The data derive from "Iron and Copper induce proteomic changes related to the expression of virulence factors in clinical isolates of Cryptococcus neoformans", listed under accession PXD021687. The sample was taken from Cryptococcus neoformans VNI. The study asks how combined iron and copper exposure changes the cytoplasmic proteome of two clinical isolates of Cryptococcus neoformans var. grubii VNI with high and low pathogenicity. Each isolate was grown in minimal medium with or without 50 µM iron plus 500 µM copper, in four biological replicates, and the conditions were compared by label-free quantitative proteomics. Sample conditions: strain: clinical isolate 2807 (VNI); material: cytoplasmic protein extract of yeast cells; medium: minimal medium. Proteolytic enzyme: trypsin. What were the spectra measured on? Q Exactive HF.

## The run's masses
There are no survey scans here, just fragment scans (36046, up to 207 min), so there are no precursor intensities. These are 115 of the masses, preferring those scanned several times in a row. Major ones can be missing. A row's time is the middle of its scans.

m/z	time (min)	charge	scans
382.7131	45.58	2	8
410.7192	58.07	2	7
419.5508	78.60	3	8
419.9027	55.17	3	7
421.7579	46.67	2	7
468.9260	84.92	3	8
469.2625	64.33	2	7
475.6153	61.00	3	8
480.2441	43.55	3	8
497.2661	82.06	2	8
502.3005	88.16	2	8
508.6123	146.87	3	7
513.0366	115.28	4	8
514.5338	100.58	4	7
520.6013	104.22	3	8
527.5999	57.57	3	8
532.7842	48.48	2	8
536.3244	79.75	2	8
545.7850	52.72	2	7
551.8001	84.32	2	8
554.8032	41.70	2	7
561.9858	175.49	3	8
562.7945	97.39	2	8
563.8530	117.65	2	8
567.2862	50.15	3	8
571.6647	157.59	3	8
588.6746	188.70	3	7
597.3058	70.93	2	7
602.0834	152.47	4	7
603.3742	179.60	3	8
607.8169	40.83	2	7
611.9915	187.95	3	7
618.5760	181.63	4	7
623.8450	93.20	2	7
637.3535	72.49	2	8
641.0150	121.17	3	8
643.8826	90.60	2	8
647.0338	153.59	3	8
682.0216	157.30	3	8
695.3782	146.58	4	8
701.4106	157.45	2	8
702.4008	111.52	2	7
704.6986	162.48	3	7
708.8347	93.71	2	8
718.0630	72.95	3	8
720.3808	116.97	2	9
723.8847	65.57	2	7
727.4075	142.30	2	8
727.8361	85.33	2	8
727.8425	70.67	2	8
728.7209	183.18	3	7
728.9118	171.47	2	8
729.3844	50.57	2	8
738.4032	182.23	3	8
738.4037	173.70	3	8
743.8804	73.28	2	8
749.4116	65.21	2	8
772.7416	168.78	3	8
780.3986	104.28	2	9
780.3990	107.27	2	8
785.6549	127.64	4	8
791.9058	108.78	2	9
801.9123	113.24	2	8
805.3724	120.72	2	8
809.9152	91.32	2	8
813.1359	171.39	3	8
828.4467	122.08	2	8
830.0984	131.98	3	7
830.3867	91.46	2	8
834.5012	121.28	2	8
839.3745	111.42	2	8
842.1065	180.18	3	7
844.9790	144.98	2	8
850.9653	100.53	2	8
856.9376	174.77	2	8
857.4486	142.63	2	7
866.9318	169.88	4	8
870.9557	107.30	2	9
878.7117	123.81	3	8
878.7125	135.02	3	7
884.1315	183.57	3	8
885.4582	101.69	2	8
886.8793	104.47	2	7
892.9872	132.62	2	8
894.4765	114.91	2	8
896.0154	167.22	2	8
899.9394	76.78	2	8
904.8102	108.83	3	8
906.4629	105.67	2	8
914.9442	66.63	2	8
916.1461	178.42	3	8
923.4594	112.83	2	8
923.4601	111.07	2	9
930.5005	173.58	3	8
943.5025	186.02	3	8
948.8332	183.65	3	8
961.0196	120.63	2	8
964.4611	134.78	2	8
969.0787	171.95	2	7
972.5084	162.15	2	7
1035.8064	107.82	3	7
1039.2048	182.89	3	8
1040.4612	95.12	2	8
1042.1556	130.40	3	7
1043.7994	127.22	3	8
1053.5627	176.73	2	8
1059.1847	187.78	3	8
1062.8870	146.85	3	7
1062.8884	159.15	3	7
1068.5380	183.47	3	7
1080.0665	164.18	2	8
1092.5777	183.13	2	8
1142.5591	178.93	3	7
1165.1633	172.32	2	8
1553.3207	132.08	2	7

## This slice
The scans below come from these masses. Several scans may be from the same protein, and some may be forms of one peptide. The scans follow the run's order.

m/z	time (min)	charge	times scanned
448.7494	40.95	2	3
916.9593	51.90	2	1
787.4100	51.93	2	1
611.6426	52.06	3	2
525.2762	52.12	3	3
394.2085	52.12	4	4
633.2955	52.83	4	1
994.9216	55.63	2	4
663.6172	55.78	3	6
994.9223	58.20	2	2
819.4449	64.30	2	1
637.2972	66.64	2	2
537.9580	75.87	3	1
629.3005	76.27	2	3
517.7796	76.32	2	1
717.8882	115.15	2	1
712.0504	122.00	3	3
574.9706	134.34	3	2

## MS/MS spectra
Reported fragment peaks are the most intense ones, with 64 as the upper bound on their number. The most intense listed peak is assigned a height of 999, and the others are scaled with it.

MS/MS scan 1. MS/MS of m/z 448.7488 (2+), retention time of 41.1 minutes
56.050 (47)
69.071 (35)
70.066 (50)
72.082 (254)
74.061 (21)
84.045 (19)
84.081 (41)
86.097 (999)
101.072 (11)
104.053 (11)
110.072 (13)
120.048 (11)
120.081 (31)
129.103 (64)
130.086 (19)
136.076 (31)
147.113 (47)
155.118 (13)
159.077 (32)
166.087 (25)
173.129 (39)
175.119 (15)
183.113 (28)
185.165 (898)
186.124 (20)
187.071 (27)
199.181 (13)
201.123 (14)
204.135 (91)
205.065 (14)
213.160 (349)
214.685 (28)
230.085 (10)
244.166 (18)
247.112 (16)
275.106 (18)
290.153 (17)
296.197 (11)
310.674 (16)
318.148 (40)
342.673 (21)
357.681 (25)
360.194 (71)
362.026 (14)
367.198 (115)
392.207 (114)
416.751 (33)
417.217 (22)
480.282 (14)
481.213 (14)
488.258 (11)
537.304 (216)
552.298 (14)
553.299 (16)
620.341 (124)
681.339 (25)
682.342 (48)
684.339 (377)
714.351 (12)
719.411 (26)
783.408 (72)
Candidate peptides:
- IVM(ox)GLYGK: confident, 99%
From: Peptidyl-prolyl cis-trans isomerase (CNAG_03486, J9VTG3)
Peak annotations: 72.08 V immonium; 84.08 K-NH3 immonium; 86.10 L/I immonium; 104.05 M immonium; 129.10 y1-H2O; 130.09 y1-NH3; 136.08 Y immonium; 147.11 y1; 185.17 a2; 186.12 y2-H2O; 204.14 y2; 205.07 int(M(ox)G); 213.16 b2; 247.11 int(VM(ox)); 296.20 b3-CH4SO; 310.67 y6-CH4SO++; 318.15 int(M(ox)GL); 342.67 y6++; 360.19 b3; 367.20 y3; 392.21 y7++; 416.75 parent-CH4SO++; 417.22 b4; 480.28 y4; 481.21 int(M(ox)GLY); 537.30 y5; 620.34 y6-CH4SO; 684.34 y6; 719.41 y7-CH4SO; 783.41 y7

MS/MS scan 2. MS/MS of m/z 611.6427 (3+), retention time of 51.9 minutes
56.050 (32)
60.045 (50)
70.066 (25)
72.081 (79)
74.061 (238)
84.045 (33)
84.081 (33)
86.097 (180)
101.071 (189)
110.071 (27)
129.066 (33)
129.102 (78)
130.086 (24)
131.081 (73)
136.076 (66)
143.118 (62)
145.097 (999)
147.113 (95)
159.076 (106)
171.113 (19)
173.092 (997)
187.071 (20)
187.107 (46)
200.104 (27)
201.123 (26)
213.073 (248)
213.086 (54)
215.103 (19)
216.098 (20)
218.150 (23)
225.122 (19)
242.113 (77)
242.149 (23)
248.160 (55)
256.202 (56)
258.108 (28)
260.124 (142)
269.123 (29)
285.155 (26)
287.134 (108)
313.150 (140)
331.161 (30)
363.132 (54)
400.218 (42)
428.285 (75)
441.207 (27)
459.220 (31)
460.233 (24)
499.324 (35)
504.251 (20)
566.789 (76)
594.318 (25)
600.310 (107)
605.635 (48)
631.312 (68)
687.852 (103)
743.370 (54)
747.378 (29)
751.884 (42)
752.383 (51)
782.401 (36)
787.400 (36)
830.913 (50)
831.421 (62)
Candidate peptides:
- TASAQLEGGVHGLNSYTK: confident, 99%
From: Inosine-5'-monophosphate dehydrogenase (CNAG_00441, J9VET5)
Peak annotations: 60.05 S immonium; 72.08 V immonium; 74.06 y1++; 84.05 E-H2O immonium; 84.08 K-NH3 immonium; 86.10 L/I immonium; 101.07 Q immonium; 110.07 H immonium; 129.10 y1-H2O; 130.09 y1-NH3; 131.08 int(AS-CO); 136.08 Y immonium; 143.12 int(GL-CO); 145.10 a2; 147.11 y1; 159.08 int(AS); 171.11 int(GL); 173.09 b2; 187.07 int(EG); 200.10 int(AQ); 242.11 b3-H2O; 242.15 int(QL); 248.16 y2; 260.12 b3; 269.12 int(SAQ-H2O); 285.16 int(GLN); 287.13 int(SAQ); 313.15 b4-H2O; 331.16 b4; 400.22 int(SAQL); 441.21 b5-H2O; 459.22 b5; 460.23 y8++; 566.79 y11++; 605.64 parent-H2O+++; 631.31 y12++; 687.85 y13++; 743.37 y14-NH3++; 751.88 y14++; 752.38 y14++ isotope; 782.40 y7; 787.40 y15++; 830.91 y16++; 831.42 y16++ isotope

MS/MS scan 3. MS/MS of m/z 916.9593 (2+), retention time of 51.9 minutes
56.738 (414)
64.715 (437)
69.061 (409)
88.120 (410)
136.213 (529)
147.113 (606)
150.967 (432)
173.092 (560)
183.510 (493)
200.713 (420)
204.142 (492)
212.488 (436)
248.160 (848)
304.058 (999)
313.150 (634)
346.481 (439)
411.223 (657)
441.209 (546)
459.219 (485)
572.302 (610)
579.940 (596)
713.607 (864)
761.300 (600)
Same neutral mass as scan 2, in a different charge state and at about the same time. The peaks in common include that scan's b2, b5, y1 and y2.
Candidate peptides:
- TASAQLEGGVHGLNSYTK: probable, 90%
From: Inosine-5'-monophosphate dehydrogenase (CNAG_00441, J9VET5)
Peak annotations: 147.11 y1; 173.09 b2; 248.16 y2; 313.15 b4-H2O; 411.22 y3; 441.21 b5-H2O; 459.22 b5; 572.30 b6

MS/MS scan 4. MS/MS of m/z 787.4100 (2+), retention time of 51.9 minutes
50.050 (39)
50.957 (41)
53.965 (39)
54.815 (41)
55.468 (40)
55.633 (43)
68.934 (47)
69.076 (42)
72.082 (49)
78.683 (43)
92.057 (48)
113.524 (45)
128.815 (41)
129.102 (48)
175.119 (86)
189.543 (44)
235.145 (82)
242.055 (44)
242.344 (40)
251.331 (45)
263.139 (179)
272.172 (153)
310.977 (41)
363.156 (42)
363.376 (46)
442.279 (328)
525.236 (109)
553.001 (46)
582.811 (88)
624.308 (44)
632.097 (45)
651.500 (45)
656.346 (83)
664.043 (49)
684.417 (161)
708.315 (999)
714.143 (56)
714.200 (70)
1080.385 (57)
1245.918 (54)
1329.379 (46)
Candidate peptides:
- VYFDVEHGGKPLGR: confident, 99%
From: Peptidyl-prolyl cis-trans isomerase (CNAG_03486, J9VTG3)
Peak annotations: 72.08 V immonium; 175.12 y1; 235.15 a2; 263.14 b2; 442.28 y4; 525.24 b4; 582.81 y11++; 624.31 b5; 656.35 y12++; 684.42 y7

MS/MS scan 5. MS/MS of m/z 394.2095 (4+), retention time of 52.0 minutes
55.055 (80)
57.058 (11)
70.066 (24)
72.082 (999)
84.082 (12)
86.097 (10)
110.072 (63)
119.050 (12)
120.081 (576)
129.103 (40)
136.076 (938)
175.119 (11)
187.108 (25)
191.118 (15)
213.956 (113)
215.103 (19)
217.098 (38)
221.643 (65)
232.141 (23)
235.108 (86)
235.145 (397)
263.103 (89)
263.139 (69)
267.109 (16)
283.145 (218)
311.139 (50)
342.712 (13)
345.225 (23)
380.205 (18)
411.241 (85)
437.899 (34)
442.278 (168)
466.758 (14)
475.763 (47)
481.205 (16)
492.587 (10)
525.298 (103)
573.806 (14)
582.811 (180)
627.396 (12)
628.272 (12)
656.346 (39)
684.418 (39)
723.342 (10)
The same neutral mass as scan 4, at another charge and at about the same time. Shared peaks include scan 4's b2, y1, y4, y7, y11++ and y12++.
Candidate peptides:
- VYFDVEHGGKPLGR: confident, 99%
From: Peptidyl-prolyl cis-trans isomerase (CNAG_03486, J9VTG3)
Peak annotations: 70.07 P immonium; 72.08 V immonium; 84.08 K-NH3 immonium; 86.10 L/I immonium; 110.07 H immonium; 120.08 F immonium; 136.08 Y immonium; 175.12 y1; 187.11 int(DV-CO); 215.10 int(DV); 221.64 y4++; 232.14 y2; 235.11 int(FD-CO); 235.15 a2; 263.10 int(FD); 263.14 b2; 267.11 int(EH); 283.15 int(YF-CO); 311.14 int(YF); 342.71 y7++; 345.23 y3; 380.21 int(HGGK); 411.24 y8++; 437.90 y12+++; 442.28 y4; 466.76 y9-H2O++; 475.76 y9++; 481.21 int(DVEH); 525.30 y10++; 573.81 y11-H2O++; 582.81 y11++; 627.40 y6; 656.35 y12++; 684.42 y7

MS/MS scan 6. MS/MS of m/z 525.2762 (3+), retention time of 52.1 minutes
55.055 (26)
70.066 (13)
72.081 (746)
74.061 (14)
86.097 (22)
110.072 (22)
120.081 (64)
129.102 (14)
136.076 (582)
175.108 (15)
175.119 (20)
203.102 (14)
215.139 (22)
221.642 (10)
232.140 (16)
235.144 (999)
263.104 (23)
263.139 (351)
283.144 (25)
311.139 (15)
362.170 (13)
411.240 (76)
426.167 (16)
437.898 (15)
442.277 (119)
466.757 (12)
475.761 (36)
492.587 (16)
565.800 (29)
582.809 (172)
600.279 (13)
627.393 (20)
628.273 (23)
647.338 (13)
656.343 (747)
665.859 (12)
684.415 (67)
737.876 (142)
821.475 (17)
Same neutral mass as scan 4, in a different charge state and at about the same time. Recurring here: that scan's b2, y1, y4, y7, y11++ and y12++.
Candidate peptides:
- VYFDVEHGGKPLGR: confident, 99%
From: Peptidyl-prolyl cis-trans isomerase (CNAG_03486, J9VTG3)
Peak annotations: 70.07 P immonium; 72.08 V immonium; 86.10 L/I immonium; 110.07 H immonium; 120.08 F immonium; 136.08 Y immonium; 175.12 y1; 221.64 y4++; 232.14 y2; 235.14 a2; 263.10 int(FD); 263.14 b2; 283.14 int(YF-CO); 311.14 int(YF); 362.17 int(FDV); 411.24 y8++; 426.17 int(YFD); 437.90 y12+++; 442.28 y4; 466.76 y9-H2O++; 475.76 y9++; 582.81 y11++; 627.39 y6; 647.34 y12-H2O++; 656.34 y12++; 684.42 y7; 737.88 y13++; 821.48 y8

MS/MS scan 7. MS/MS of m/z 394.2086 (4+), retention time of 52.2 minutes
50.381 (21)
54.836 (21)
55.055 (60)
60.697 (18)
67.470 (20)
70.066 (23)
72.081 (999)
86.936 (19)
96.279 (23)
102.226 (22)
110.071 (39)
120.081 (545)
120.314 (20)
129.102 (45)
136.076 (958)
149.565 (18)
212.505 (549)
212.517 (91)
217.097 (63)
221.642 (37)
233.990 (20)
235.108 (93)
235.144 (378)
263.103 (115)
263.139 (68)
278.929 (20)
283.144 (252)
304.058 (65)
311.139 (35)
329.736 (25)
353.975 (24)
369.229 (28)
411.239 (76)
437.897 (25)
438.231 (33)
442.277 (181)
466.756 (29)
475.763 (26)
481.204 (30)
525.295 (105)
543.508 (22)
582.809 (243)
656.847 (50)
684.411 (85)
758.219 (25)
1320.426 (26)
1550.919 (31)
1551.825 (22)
Same neutral mass as scan 4, at another charge and at about the same time. Recurring here: that scan's b2, y4, y7 and y11++.
Candidate peptides:
- VYFDVEHGGKPLGR: confident, 99%
From: Peptidyl-prolyl cis-trans isomerase (CNAG_03486, J9VTG3)
Peak annotations: 70.07 P immonium; 72.08 V immonium; 110.07 H immonium; 120.08 F immonium; 136.08 Y immonium; 221.64 y4++; 235.11 int(FD-CO); 235.14 a2; 263.10 int(FD); 263.14 b2; 283.14 int(YF-CO); 311.14 int(YF); 411.24 y8++; 437.90 y12+++; 438.23 y12+++ isotope; 442.28 y4; 466.76 y9-H2O++; 475.76 y9++; 481.20 int(DVEH); 525.30 y10++; 582.81 y11++; 684.41 y7

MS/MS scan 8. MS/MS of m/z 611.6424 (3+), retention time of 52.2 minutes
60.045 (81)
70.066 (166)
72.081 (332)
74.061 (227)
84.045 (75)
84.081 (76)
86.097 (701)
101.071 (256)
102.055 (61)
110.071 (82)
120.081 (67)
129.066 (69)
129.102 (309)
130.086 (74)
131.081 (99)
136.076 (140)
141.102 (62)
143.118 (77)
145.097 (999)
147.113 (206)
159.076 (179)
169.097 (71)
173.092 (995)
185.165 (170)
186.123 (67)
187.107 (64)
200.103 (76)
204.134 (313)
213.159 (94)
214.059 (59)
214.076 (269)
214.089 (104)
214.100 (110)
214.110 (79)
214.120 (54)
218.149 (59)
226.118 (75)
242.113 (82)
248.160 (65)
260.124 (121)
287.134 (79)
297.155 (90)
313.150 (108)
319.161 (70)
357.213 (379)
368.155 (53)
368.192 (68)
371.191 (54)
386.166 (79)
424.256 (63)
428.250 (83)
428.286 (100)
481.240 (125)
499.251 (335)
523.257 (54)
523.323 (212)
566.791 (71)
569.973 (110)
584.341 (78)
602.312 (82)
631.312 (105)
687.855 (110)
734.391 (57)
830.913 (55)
The same precursor as scan 2 and at about the same time. Shared peaks include that scan's b3, y1, y1++, y2, y11++, y12++, y13++ and y16++.
Candidate peptides:
- TASAQLEGGVHGLNSYTK: probable, 90%
From: Inosine-5'-monophosphate dehydrogenase (CNAG_00441, J9VET5)
Peak annotations: 60.05 S immonium; 72.08 V immonium; 74.06 y1++; 84.05 E-H2O immonium; 84.08 K-NH3 immonium; 86.10 L/I immonium; 101.07 Q immonium; 102.06 E immonium; 110.07 H immonium; 129.10 y1-H2O; 130.09 y1-NH3; 131.08 int(AS-CO); 136.08 Y immonium; 145.10 a2; 147.11 y1; 159.08 int(AS); 173.09 b2; 200.10 int(AQ); 214.12 int(GGV); 242.11 b3-H2O; 248.16 y2; 260.12 b3; 287.13 int(SAQ); 313.15 b4-H2O; 371.19 int(QLE); 566.79 y11++; 602.31 b13-H2O++; 631.31 y12++; 687.86 y13++; 830.91 y16++

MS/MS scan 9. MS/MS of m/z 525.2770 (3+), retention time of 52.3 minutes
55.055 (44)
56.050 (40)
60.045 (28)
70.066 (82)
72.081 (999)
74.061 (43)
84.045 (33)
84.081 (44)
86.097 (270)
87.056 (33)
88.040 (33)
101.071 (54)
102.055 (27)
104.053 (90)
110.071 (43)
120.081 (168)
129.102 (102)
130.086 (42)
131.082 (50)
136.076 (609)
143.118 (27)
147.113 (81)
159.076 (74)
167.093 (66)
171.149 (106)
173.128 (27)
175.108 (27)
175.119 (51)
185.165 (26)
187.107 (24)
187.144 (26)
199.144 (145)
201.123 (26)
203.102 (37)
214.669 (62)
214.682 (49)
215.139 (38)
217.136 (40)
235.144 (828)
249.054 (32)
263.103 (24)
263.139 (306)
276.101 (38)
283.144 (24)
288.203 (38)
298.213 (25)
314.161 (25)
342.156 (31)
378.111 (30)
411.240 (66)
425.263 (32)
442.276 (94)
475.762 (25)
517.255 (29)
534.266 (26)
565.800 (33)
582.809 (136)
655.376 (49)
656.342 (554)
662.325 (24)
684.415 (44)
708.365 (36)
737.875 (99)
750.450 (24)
The same neutral mass as scan 5, at another charge and at about the same time. Recurring here: scan 5's b2, y1, y4, y7, y8++, y9++, y11++ and y12++.
Candidate peptides:
- VYFDVEHGGKPLGR: confident, 99%
From: Peptidyl-prolyl cis-trans isomerase (CNAG_03486, J9VTG3)
Peak annotations: 70.07 P immonium; 72.08 V immonium; 84.05 E-H2O immonium; 84.08 K-NH3 immonium; 86.10 L/I immonium; 88.04 D immonium; 102.06 E immonium; 110.07 H immonium; 120.08 F immonium; 136.08 Y immonium; 175.12 y1; 235.14 a2; 263.10 int(FD); 263.14 b2; 411.24 y8++; 442.28 y4; 475.76 y9++; 582.81 y11++; 656.34 y12++; 684.42 y7; 737.88 y13++

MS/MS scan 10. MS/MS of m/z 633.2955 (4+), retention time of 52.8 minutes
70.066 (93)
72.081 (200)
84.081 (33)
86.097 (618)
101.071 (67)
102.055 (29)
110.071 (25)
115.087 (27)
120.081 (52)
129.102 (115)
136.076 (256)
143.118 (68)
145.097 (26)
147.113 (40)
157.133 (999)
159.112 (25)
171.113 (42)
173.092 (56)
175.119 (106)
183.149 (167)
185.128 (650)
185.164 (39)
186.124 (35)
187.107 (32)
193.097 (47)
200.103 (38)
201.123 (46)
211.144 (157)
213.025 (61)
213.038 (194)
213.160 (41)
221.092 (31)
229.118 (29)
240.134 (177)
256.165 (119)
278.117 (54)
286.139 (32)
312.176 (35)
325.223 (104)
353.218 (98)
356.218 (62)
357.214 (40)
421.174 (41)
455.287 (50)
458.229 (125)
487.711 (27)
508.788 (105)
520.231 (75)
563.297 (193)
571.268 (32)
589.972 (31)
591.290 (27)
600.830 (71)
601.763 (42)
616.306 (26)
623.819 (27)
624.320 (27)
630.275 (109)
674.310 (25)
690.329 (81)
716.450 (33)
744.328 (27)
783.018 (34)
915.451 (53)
Candidate peptides:
- ALATGKNSDGQDLGYGYEGSSFHR: probable, 90%
From: Peptidyl-prolyl cis-trans isomerase (CNAG_03486, J9VTG3)
Peak annotations: 84.08 K-NH3 immonium; 86.10 L/I immonium; 101.07 Q immonium; 102.06 E immonium; 110.07 H immonium; 120.08 F immonium; 136.08 Y immonium; 143.12 int(LG-CO); 145.10 int(AT-CO); 157.13 a2; 171.11 int(LG); 173.09 int(AT); 175.12 y1; 185.13 b2; 186.12 int(GK); 193.10 int(GY-CO); 201.12 int(DL-CO); 221.09 int(GY); 229.12 int(DL); 256.17 b3; 286.14 int(DLG); 312.18 y2; 357.21 b4; 458.23 b10++; 520.23 y9++; 601.76 y10++; 630.28 y11++; 690.33 y6; 744.33 y13++; 915.45 b10

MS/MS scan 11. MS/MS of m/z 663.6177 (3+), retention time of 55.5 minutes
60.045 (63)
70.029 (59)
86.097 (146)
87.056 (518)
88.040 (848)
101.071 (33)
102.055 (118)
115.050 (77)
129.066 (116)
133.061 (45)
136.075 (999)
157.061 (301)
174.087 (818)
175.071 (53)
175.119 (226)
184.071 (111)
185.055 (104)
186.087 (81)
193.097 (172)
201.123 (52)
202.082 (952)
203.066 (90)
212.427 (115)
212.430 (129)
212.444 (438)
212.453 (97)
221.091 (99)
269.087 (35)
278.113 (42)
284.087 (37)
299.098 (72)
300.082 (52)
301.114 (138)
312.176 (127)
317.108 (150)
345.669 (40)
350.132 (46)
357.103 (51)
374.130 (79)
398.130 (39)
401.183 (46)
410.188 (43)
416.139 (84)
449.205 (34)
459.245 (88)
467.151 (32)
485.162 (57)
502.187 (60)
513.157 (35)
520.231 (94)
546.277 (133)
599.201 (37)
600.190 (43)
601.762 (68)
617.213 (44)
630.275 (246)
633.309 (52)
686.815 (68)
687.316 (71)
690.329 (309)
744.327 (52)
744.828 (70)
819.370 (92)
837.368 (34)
Against scan 10, this peptide measures about 541.32 Da lighter. Recurring here: scan 10's y1, y2, y6, y9++, y10++, y11++ and y13++. Moved by the same mass: that scan's b10 to 374.13 (b4 here).
Candidate peptides:
- NSDGQDLGYGYEGSSFHR: confident, 99%
From: Peptidyl-prolyl cis-trans isomerase (CNAG_03486, J9VTG3)
Peak annotations: 60.05 S immonium; 86.10 L/I immonium; 87.06 a1; 88.04 D immonium; 101.07 Q immonium; 102.06 E immonium; 136.08 Y immonium; 157.06 int(SS-H2O); 174.09 a2; 175.07 int(SS); 175.12 y1; 184.07 b2-H2O; 185.06 b2-NH3; 186.09 int(GQ); 193.10 int(GY-CO); 202.08 b2; 203.07 int(SD); 221.09 int(GY); 278.11 int(GYG); 299.10 b3-H2O; 300.08 b3-NH3; 301.11 int(DGQ); 312.18 y2; 317.11 b3; 345.67 y6++; 350.13 int(GYE); 357.10 b4-NH3; 374.13 b4; 401.18 y7-H2O++; 410.19 y7++; 416.14 int(DGQD); 459.25 y3; 485.16 b5-NH3; 502.19 b5; 520.23 y9++; 546.28 y4; 599.20 b6-H2O; 600.19 b6-NH3; 601.76 y10++; 617.21 b6; 630.28 y11++; 633.31 y5; 686.82 y12++; 687.32 y12++ isotope; 690.33 y6; 744.33 y13++; 744.83 y13++ isotope; 819.37 y7

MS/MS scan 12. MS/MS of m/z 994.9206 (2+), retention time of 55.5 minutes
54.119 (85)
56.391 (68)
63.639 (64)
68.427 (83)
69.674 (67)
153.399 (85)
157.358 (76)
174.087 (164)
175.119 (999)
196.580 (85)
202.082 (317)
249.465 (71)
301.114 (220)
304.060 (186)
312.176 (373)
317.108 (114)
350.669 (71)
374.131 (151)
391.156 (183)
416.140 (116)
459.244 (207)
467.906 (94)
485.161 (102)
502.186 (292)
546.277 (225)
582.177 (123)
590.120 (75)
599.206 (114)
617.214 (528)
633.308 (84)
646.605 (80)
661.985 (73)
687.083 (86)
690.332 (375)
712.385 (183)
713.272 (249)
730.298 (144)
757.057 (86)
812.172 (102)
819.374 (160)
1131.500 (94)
The same neutral mass as scan 11, at another charge and at about the same time. The peaks in common include scan 11's b6, y1, y2, y3, y4, y5, y6 and y7.
Candidate peptides:
- NSDGQDLGYGYEGSSFHR: confident, 99%
From: Peptidyl-prolyl cis-trans isomerase (CNAG_03486, J9VTG3)
Peak annotations: 174.09 a2; 175.12 y1; 202.08 b2; 301.11 int(DGQ); 312.18 y2; 317.11 b3; 374.13 b4; 416.14 int(DGQD); 459.24 y3; 485.16 b5-NH3; 502.19 b5; 546.28 y4; 599.21 b6-H2O; 617.21 b6; 633.31 y5; 690.33 y6; 713.27 b7-NH3; 730.30 b7; 819.37 y7

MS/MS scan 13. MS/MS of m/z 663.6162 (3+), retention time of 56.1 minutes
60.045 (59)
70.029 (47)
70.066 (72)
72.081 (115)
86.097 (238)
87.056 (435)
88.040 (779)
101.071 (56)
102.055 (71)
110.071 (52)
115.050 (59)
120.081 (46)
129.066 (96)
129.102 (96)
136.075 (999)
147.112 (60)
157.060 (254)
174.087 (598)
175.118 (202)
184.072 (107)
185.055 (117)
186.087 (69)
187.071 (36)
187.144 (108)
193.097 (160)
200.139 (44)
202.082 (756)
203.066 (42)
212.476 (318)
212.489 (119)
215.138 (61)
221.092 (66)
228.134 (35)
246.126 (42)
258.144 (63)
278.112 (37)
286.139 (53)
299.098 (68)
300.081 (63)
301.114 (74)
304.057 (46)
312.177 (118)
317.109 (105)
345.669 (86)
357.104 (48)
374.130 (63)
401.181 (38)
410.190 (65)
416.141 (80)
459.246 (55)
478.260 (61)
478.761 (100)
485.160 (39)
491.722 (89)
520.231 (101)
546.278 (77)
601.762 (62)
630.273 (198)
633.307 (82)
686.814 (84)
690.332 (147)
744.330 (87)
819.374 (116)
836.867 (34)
The same neutral mass as scan 12, at another charge. The peaks in common include scan 12's b4, y1, y2, y3, y4, y5, y6 and y7.
Candidate peptides:
- NSDGQDLGYGYEGSSFHR: confident, 99%
From: Peptidyl-prolyl cis-trans isomerase (CNAG_03486, J9VTG3)
Peak annotations: 60.05 S immonium; 86.10 L/I immonium; 87.06 a1; 88.04 D immonium; 101.07 Q immonium; 102.06 E immonium; 110.07 H immonium; 120.08 F immonium; 136.08 Y immonium; 174.09 a2; 175.12 y1; 184.07 b2-H2O; 185.06 b2-NH3; 186.09 int(GQ); 187.07 int(EG); 193.10 int(GY-CO); 202.08 b2; 203.07 int(SD); 221.09 int(GY); 278.11 int(GYG); 286.14 int(DLG); 299.10 b3-H2O; 300.08 b3-NH3; 301.11 int(DGQ); 312.18 y2; 317.11 b3; 345.67 y6++; 357.10 b4-NH3; 374.13 b4; 401.18 y7-H2O++; 410.19 y7++; 416.14 int(DGQD); 459.25 y3; 485.16 b5-NH3; 491.72 y8++; 520.23 y9++; 546.28 y4; 601.76 y10++; 630.27 y11++; 633.31 y5; 686.81 y12++; 690.33 y6; 744.33 y13++; 819.37 y7; 836.87 y15++

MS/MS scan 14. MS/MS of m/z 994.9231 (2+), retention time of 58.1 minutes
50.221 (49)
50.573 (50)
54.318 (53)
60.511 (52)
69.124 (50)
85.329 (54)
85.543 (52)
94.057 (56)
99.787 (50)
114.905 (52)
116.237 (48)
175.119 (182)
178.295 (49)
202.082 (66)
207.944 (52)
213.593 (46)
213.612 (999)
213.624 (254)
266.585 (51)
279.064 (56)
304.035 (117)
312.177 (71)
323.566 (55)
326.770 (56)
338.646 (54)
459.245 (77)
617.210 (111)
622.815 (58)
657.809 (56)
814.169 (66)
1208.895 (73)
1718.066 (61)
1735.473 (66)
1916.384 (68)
Same neutral mass as scan 11, in a different charge state, but 3 min later. The peaks in common include scan 11's b2, b6, y1, y2 and y3.
Candidate peptides:
- NSDGQDLGYGYEGSSFHR: probable, 90%
From: Peptidyl-prolyl cis-trans isomerase (CNAG_03486, J9VTG3)
Peak annotations: 175.12 y1; 202.08 b2; 312.18 y2; 459.25 y3; 617.21 b6

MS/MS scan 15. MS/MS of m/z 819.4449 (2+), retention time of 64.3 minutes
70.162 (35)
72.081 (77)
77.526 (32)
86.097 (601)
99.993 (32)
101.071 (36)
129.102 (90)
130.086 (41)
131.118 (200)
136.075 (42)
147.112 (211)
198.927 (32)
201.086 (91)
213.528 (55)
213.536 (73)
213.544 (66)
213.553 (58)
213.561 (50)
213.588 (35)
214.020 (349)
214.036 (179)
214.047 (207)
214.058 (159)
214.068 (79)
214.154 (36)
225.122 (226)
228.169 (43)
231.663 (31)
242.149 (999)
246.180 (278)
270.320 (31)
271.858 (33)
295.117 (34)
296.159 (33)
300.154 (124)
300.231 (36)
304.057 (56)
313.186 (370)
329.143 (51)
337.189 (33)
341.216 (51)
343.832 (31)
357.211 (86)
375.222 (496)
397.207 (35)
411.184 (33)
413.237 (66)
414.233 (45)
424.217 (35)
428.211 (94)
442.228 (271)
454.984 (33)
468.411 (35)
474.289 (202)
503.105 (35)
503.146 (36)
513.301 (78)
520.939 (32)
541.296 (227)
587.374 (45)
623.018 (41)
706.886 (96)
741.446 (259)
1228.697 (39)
Candidate peptides:
- LQAEVQNNPGLVEVK: confident, 99%
From: Manganese/iron superoxide dismutase C-terminal domain-containing protein (CNAG_02421, J9VMG4)
Peak annotations: 72.08 V immonium; 86.10 L/I immonium; 101.07 Q immonium; 129.10 y1-H2O; 130.09 y1-NH3; 147.11 y1; 201.09 int(AE); 214.15 a2; 225.12 b2-NH3; 228.17 y2-H2O; 242.15 b2; 246.18 y2; 296.16 b3-NH3; 300.15 int(AEV); 313.19 b3; 329.14 int(QAE); 357.21 y3-H2O; 375.22 y3; 414.23 a4; 424.22 b4-H2O; 428.21 int(QAEV); 442.23 b4; 474.29 y4; 513.30 a5; 541.30 b5; 587.37 y5; 741.45 y7

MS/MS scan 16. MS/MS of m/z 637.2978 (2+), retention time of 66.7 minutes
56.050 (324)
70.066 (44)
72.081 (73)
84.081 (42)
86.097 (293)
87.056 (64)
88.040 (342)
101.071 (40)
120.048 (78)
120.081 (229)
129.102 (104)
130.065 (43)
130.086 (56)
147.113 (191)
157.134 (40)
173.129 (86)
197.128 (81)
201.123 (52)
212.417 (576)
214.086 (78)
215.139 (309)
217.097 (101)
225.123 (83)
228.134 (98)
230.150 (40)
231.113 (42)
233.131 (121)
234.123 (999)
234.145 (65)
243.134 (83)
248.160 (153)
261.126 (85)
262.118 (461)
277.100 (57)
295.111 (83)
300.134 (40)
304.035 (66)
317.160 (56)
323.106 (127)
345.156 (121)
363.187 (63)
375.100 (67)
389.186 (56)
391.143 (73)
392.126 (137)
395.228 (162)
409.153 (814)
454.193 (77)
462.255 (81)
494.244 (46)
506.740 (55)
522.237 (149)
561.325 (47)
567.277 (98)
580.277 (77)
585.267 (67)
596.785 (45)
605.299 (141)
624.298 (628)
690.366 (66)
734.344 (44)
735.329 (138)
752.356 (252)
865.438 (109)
Candidate peptides:
- NFM(ox)IQGGDFTK: confident, 99%
From: Peptidyl-prolyl cis-trans isomerase (CNAG_03486, J9VTG3)
Peak annotations: 84.08 K-NH3 immonium; 86.10 L/I immonium; 87.06 a1; 88.04 D immonium; 101.07 Q immonium; 120.08 F immonium; 129.10 y1-H2O; 130.09 y1-NH3; 147.11 y1; 230.15 y2-H2O; 233.13 int(M(ox)I-CO); 234.12 a2; 248.16 y2; 261.13 int(M(ox)I); 262.12 b2; 295.11 int(FM(ox)); 345.16 b3-CH4SO; 389.19 int(M(ox)IQ); 391.14 b3-H2O; 392.13 b3-NH3; 395.23 y3; 409.15 b3; 494.24 a4; 506.74 y9++; 522.24 b4; 567.28 y5; 580.28 y10++; 605.30 parent-CH4SO++; 624.30 y6; 734.34 y7-H2O; 735.33 y7-NH3; 752.36 y7; 865.44 y8
Probably mixed in: EIDGGLEVVESK (2+, m/z 637.83): 234.15 y2; 243.13 b2; 363.19 y3; 462.26 y4; 561.33 y5; 690.37 y6

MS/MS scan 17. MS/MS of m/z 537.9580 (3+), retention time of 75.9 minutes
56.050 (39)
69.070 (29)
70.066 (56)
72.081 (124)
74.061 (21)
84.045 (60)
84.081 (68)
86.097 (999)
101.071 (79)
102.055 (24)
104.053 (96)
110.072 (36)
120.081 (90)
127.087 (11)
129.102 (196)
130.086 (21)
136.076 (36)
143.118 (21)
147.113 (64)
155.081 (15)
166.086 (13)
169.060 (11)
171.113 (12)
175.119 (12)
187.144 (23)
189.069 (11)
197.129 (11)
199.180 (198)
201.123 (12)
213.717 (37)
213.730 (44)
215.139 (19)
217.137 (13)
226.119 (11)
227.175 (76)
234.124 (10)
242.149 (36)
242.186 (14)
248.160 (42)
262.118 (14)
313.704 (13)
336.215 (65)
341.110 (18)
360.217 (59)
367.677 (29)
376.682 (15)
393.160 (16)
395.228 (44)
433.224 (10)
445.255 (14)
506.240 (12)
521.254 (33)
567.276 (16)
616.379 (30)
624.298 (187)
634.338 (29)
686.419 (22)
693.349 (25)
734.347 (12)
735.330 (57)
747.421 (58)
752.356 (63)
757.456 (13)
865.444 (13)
Compared with scan 16, this peptide measures about 338.27 Da heavier. Shared peaks include scan 16's y1, y2, y3, y5, y6, y7 and y8. Shifted by that mass: that scan's b3 to 747.42 (b6 here).
Candidate peptides:
- IIKNFMIQGGDFTK: confident, 99%
From: Peptidyl-prolyl cis-trans isomerase (CNAG_03486, J9VTG3)
Peak annotations: 74.06 y1++; 84.05 Q-NH3 immonium; 84.08 K-NH3 immonium; 86.10 L/I immonium; 101.07 Q immonium; 104.05 M immonium; 120.08 F immonium; 129.10 y1-H2O; 130.09 y1-NH3; 147.11 y1; 199.18 a2; 227.18 b2; 234.12 int(NF-CO); 242.15 int(IQ); 242.19 int(IK); 248.16 y2; 262.12 int(NF); 367.68 y7-H2O++; 376.68 y7++; 393.16 int(NFM); 395.23 y3; 433.22 y8++; 506.24 int(NFMI); 521.25 int(KNFM); 567.28 y5; 616.38 b5; 624.30 y6; 693.35 y12++; 734.35 y7-H2O; 735.33 y7-NH3; 747.42 b6; 752.36 y7; 865.44 y8

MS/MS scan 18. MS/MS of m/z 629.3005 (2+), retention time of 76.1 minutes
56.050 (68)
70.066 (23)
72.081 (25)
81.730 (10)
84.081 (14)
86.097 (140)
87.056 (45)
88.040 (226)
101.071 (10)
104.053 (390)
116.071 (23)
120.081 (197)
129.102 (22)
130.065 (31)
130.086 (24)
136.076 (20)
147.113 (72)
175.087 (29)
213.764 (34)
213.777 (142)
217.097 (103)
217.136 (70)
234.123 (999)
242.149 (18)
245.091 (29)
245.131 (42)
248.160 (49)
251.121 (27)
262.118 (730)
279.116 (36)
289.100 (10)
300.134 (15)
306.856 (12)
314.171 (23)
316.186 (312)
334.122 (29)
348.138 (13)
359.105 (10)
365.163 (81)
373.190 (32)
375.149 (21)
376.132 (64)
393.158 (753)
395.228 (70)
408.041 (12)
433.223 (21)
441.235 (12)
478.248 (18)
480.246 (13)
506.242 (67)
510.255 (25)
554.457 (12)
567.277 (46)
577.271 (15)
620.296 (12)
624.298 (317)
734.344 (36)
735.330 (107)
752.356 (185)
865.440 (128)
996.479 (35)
Relative to scan 16, this peptide measures about 15.99 Da lighter. The peaks in common include scan 16's b2, y1, y2, y3, y5, y6, y7 and y8. Moved by the same mass: that scan's b3 to 393.16, b4 to 506.24.
Candidate peptides:
- NFMIQGGDFTK: confident, 99%
From: Peptidyl-prolyl cis-trans isomerase (CNAG_03486, J9VTG3)
Peak annotations: 84.08 K-NH3 immonium; 86.10 L/I immonium; 87.06 a1; 88.04 D immonium; 101.07 Q immonium; 104.05 M immonium; 120.08 F immonium; 129.10 y1-H2O; 130.09 y1-NH3; 147.11 y1; 217.14 int(MI-CO); 234.12 a2; 242.15 int(IQ); 245.09 b2-NH3; 245.13 int(MI); 248.16 y2; 251.12 int(FM-CO); 262.12 b2; 279.12 int(FM); 365.16 a3; 373.19 int(MIQ); 375.15 b3-H2O; 376.13 b3-NH3; 393.16 b3; 395.23 y3; 433.22 y8++; 478.25 a4; 506.24 b4; 510.26 y4; 567.28 y5; 620.30 parent-H2O++; 624.30 y6; 734.34 y7-H2O; 735.33 y7-NH3; 752.36 y7; 865.44 y8; 996.48 y9

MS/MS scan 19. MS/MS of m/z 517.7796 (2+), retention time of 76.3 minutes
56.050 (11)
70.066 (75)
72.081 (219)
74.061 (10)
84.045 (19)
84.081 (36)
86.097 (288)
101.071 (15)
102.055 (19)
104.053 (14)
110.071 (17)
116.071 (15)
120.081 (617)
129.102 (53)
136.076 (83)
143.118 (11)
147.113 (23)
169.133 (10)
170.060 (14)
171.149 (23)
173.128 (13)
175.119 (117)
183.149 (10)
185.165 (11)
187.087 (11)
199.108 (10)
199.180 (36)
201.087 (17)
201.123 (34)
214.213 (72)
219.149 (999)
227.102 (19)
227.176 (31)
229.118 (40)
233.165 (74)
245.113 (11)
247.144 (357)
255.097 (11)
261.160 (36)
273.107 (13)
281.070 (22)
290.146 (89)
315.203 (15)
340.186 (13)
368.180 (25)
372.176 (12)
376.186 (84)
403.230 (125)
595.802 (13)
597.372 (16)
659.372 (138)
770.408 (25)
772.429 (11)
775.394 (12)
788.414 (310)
Candidate peptides: no peptide assigned

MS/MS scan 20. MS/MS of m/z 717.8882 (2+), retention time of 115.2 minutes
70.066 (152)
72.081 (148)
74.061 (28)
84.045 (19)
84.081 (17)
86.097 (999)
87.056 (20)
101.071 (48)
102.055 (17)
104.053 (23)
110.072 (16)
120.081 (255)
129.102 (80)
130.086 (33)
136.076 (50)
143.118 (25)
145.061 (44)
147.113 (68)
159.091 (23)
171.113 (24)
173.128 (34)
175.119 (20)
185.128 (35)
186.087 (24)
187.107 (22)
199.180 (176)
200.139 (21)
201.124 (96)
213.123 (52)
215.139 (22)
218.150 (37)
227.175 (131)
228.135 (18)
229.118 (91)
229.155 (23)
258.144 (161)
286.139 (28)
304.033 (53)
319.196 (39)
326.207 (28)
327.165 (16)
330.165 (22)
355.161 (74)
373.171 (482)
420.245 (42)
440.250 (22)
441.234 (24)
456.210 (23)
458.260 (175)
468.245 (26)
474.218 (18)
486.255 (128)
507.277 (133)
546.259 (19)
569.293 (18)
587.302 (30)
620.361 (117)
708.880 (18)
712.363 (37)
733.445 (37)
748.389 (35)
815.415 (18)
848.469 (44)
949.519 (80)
Candidate peptides:
- SGLDITDLLSTTAK: confident, 99%
From: Manganese/iron superoxide dismutase C-terminal domain-containing protein (CNAG_02421, J9VMG4)
Peak annotations: 74.06 T immonium; 84.08 K-NH3 immonium; 86.10 L/I immonium; 129.10 y1-H2O; 130.09 y1-NH3; 143.12 int(GL-CO); 145.06 b2; 147.11 y1; 171.11 int(GL); 199.18 int(LL-CO); 200.14 y2-H2O; 201.12 y2-NH3; 215.14 int(IT); 218.15 y2; 227.18 int(LL); 229.12 int(LD); 258.14 b3; 286.14 int(GLD); 319.20 y3; 330.17 int(DIT); 355.16 b4-H2O; 373.17 b4; 420.25 y4; 458.26 a5; 468.25 b5-H2O; 486.26 b5; 507.28 y5; 569.29 b6-H2O; 587.30 b6; 620.36 y6; 708.88 parent-H2O++; 733.45 y7; 815.42 b8; 848.47 y8; 949.52 y9

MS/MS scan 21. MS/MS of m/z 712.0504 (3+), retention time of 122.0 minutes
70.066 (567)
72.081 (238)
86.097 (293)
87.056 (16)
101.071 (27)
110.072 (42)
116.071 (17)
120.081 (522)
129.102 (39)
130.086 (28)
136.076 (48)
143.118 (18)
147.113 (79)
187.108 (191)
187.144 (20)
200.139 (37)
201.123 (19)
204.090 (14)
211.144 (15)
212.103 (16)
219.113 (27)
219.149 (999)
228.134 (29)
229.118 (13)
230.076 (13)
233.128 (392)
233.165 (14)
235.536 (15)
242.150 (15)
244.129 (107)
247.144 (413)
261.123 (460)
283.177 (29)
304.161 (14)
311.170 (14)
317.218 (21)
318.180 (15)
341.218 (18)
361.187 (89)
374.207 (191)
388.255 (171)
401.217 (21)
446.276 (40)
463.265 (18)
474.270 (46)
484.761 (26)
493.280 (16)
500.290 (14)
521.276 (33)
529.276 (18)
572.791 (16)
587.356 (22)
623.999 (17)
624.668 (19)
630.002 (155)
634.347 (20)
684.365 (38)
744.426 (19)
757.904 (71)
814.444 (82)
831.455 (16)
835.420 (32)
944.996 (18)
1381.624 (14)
Candidate peptides:
- FVPYLFTGLQHSLQDAGIK: confident, 99%
From: Inosine-5'-monophosphate dehydrogenase (CNAG_00441, J9VET5)
Peak annotations: 70.07 P immonium; 72.08 V immonium; 86.10 L/I immonium; 101.07 Q immonium; 110.07 H immonium; 120.08 F immonium; 129.10 y1-H2O; 130.09 y1-NH3; 136.08 Y immonium; 147.11 y1; 201.12 int(SL); 219.15 a2; 233.13 int(PY-CO); 242.15 int(LQ); 247.14 b2; 261.12 int(PY); 317.22 y3; 374.21 int(PYL); 388.26 y4; 484.76 y9++; 521.28 int(PYLF); 630.00 y17+++; 684.37 y13++; 744.43 y7; 757.90 y14++; 814.44 y15++; 831.46 y8

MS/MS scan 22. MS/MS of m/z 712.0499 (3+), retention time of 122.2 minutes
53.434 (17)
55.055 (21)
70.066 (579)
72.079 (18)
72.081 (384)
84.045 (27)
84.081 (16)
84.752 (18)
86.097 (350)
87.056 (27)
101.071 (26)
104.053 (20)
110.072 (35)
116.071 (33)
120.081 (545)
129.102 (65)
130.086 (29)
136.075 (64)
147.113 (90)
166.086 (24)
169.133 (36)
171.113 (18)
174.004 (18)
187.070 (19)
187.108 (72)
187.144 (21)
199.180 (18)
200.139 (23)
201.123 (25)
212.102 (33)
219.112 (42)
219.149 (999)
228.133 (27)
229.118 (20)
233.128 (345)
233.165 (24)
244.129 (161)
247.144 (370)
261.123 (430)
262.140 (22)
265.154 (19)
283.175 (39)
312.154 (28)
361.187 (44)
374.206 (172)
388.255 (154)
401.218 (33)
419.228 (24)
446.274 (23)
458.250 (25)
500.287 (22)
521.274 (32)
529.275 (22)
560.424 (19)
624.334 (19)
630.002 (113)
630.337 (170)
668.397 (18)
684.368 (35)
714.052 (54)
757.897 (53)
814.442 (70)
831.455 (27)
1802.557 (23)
Same precursor as scan 21 and at about the same time. Shared peaks include that scan's b2, y1, y4, y8, y13++, y14++, y15++ and y17+++.
Candidate peptides:
- FVPYLFTGLQHSLQDAGIK: probable, 90%
From: Inosine-5'-monophosphate dehydrogenase (CNAG_00441, J9VET5)
Peak annotations: 70.07 P immonium; 72.08 V immonium; 84.05 Q-NH3 immonium; 84.08 K-NH3 immonium; 86.10 L/I immonium; 101.07 Q immonium; 110.07 H immonium; 120.08 F immonium; 129.10 y1-H2O; 130.09 y1-NH3; 136.08 Y immonium; 147.11 y1; 171.11 int(GL); 187.07 int(DA); 201.12 int(SL); 219.15 a2; 233.13 int(PY-CO); 247.14 b2; 261.12 int(PY); 374.21 int(PYL); 388.26 y4; 419.23 int(LFTG); 521.27 int(PYLF); 630.00 y17+++; 630.34 y17+++ isotope; 684.37 y13++; 757.90 y14++; 814.44 y15++; 831.46 y8

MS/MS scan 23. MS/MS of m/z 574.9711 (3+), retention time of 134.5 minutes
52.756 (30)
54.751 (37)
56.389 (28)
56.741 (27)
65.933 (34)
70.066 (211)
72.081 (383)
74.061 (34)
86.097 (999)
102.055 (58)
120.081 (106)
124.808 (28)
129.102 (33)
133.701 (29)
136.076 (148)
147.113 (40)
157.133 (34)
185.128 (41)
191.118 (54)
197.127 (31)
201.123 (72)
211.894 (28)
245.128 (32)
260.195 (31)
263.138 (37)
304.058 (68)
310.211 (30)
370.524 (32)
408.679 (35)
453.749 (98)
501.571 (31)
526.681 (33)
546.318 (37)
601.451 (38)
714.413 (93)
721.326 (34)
Candidate peptides: no confident match

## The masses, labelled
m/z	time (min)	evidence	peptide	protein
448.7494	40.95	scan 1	IVM(ox)GLYGK	Peptidyl-prolyl cis-trans isomerase (J9VTG3)
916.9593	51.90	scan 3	TASAQLEGGVHGLNSYTK	Inosine-5'-monophosphate dehydrogenase (J9VET5)
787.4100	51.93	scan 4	VYFDVEHGGKPLGR	Peptidyl-prolyl cis-trans isomerase (J9VTG3)
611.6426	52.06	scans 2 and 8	TASAQLEGGVHGLNSYTK	Inosine-5'-monophosphate dehydrogenase (J9VET5)
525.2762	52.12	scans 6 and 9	VYFDVEHGGKPLGR	Peptidyl-prolyl cis-trans isomerase (J9VTG3)
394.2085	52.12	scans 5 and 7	VYFDVEHGGKPLGR	Peptidyl-prolyl cis-trans isomerase (J9VTG3)
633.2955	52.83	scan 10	ALATGKNSDGQDLGYGYEGSSFHR	Peptidyl-prolyl cis-trans isomerase (J9VTG3)
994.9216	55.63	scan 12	NSDGQDLGYGYEGSSFHR	Peptidyl-prolyl cis-trans isomerase (J9VTG3)
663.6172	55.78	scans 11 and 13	NSDGQDLGYGYEGSSFHR	Peptidyl-prolyl cis-trans isomerase (J9VTG3)
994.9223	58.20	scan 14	NSDGQDLGYGYEGSSFHR	Peptidyl-prolyl cis-trans isomerase (J9VTG3)
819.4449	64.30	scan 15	LQAEVQNNPGLVEVK	Manganese/iron superoxide dismutase C-terminal domain-containing protein (J9VMG4)
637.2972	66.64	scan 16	NFM(ox)IQGGDFTK	Peptidyl-prolyl cis-trans isomerase (J9VTG3)
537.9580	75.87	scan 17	IIKNFMIQGGDFTK	Peptidyl-prolyl cis-trans isomerase (J9VTG3)
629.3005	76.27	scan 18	NFMIQGGDFTK	Peptidyl-prolyl cis-trans isomerase (J9VTG3)
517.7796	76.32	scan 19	unassigned	-
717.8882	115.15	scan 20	SGLDITDLLSTTAK	Manganese/iron superoxide dismutase C-terminal domain-containing protein (J9VMG4)
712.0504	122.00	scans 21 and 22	FVPYLFTGLQHSLQDAGIK	Inosine-5'-monophosphate dehydrogenase (J9VET5)
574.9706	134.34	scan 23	unassigned	-

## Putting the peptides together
- Scans 1, 4, 5, 6, 7, 9, 10, 11, 12, 13, 14, 16, 17 and 18: 6 peptides of Peptidyl-prolyl cis-trans isomerase (CNAG_03486, J9VTG3). These scans cover residues 47-68 and 79-116 of its 231 residues.
- Scans 2, 3, 8, 21 and 22: 2 peptides of Inosine-5'-monophosphate dehydrogenase (CNAG_00441, J9VET5). These scans cover residues 485-503 and 523-540 of its 544 residues.
- Scans 15 and 20: 2 peptides of Manganese/iron superoxide dismutase C-terminal domain-containing protein (CNAG_02421, J9VMG4). These scans cover residues 75-89 and 95-108 of its 299 residues.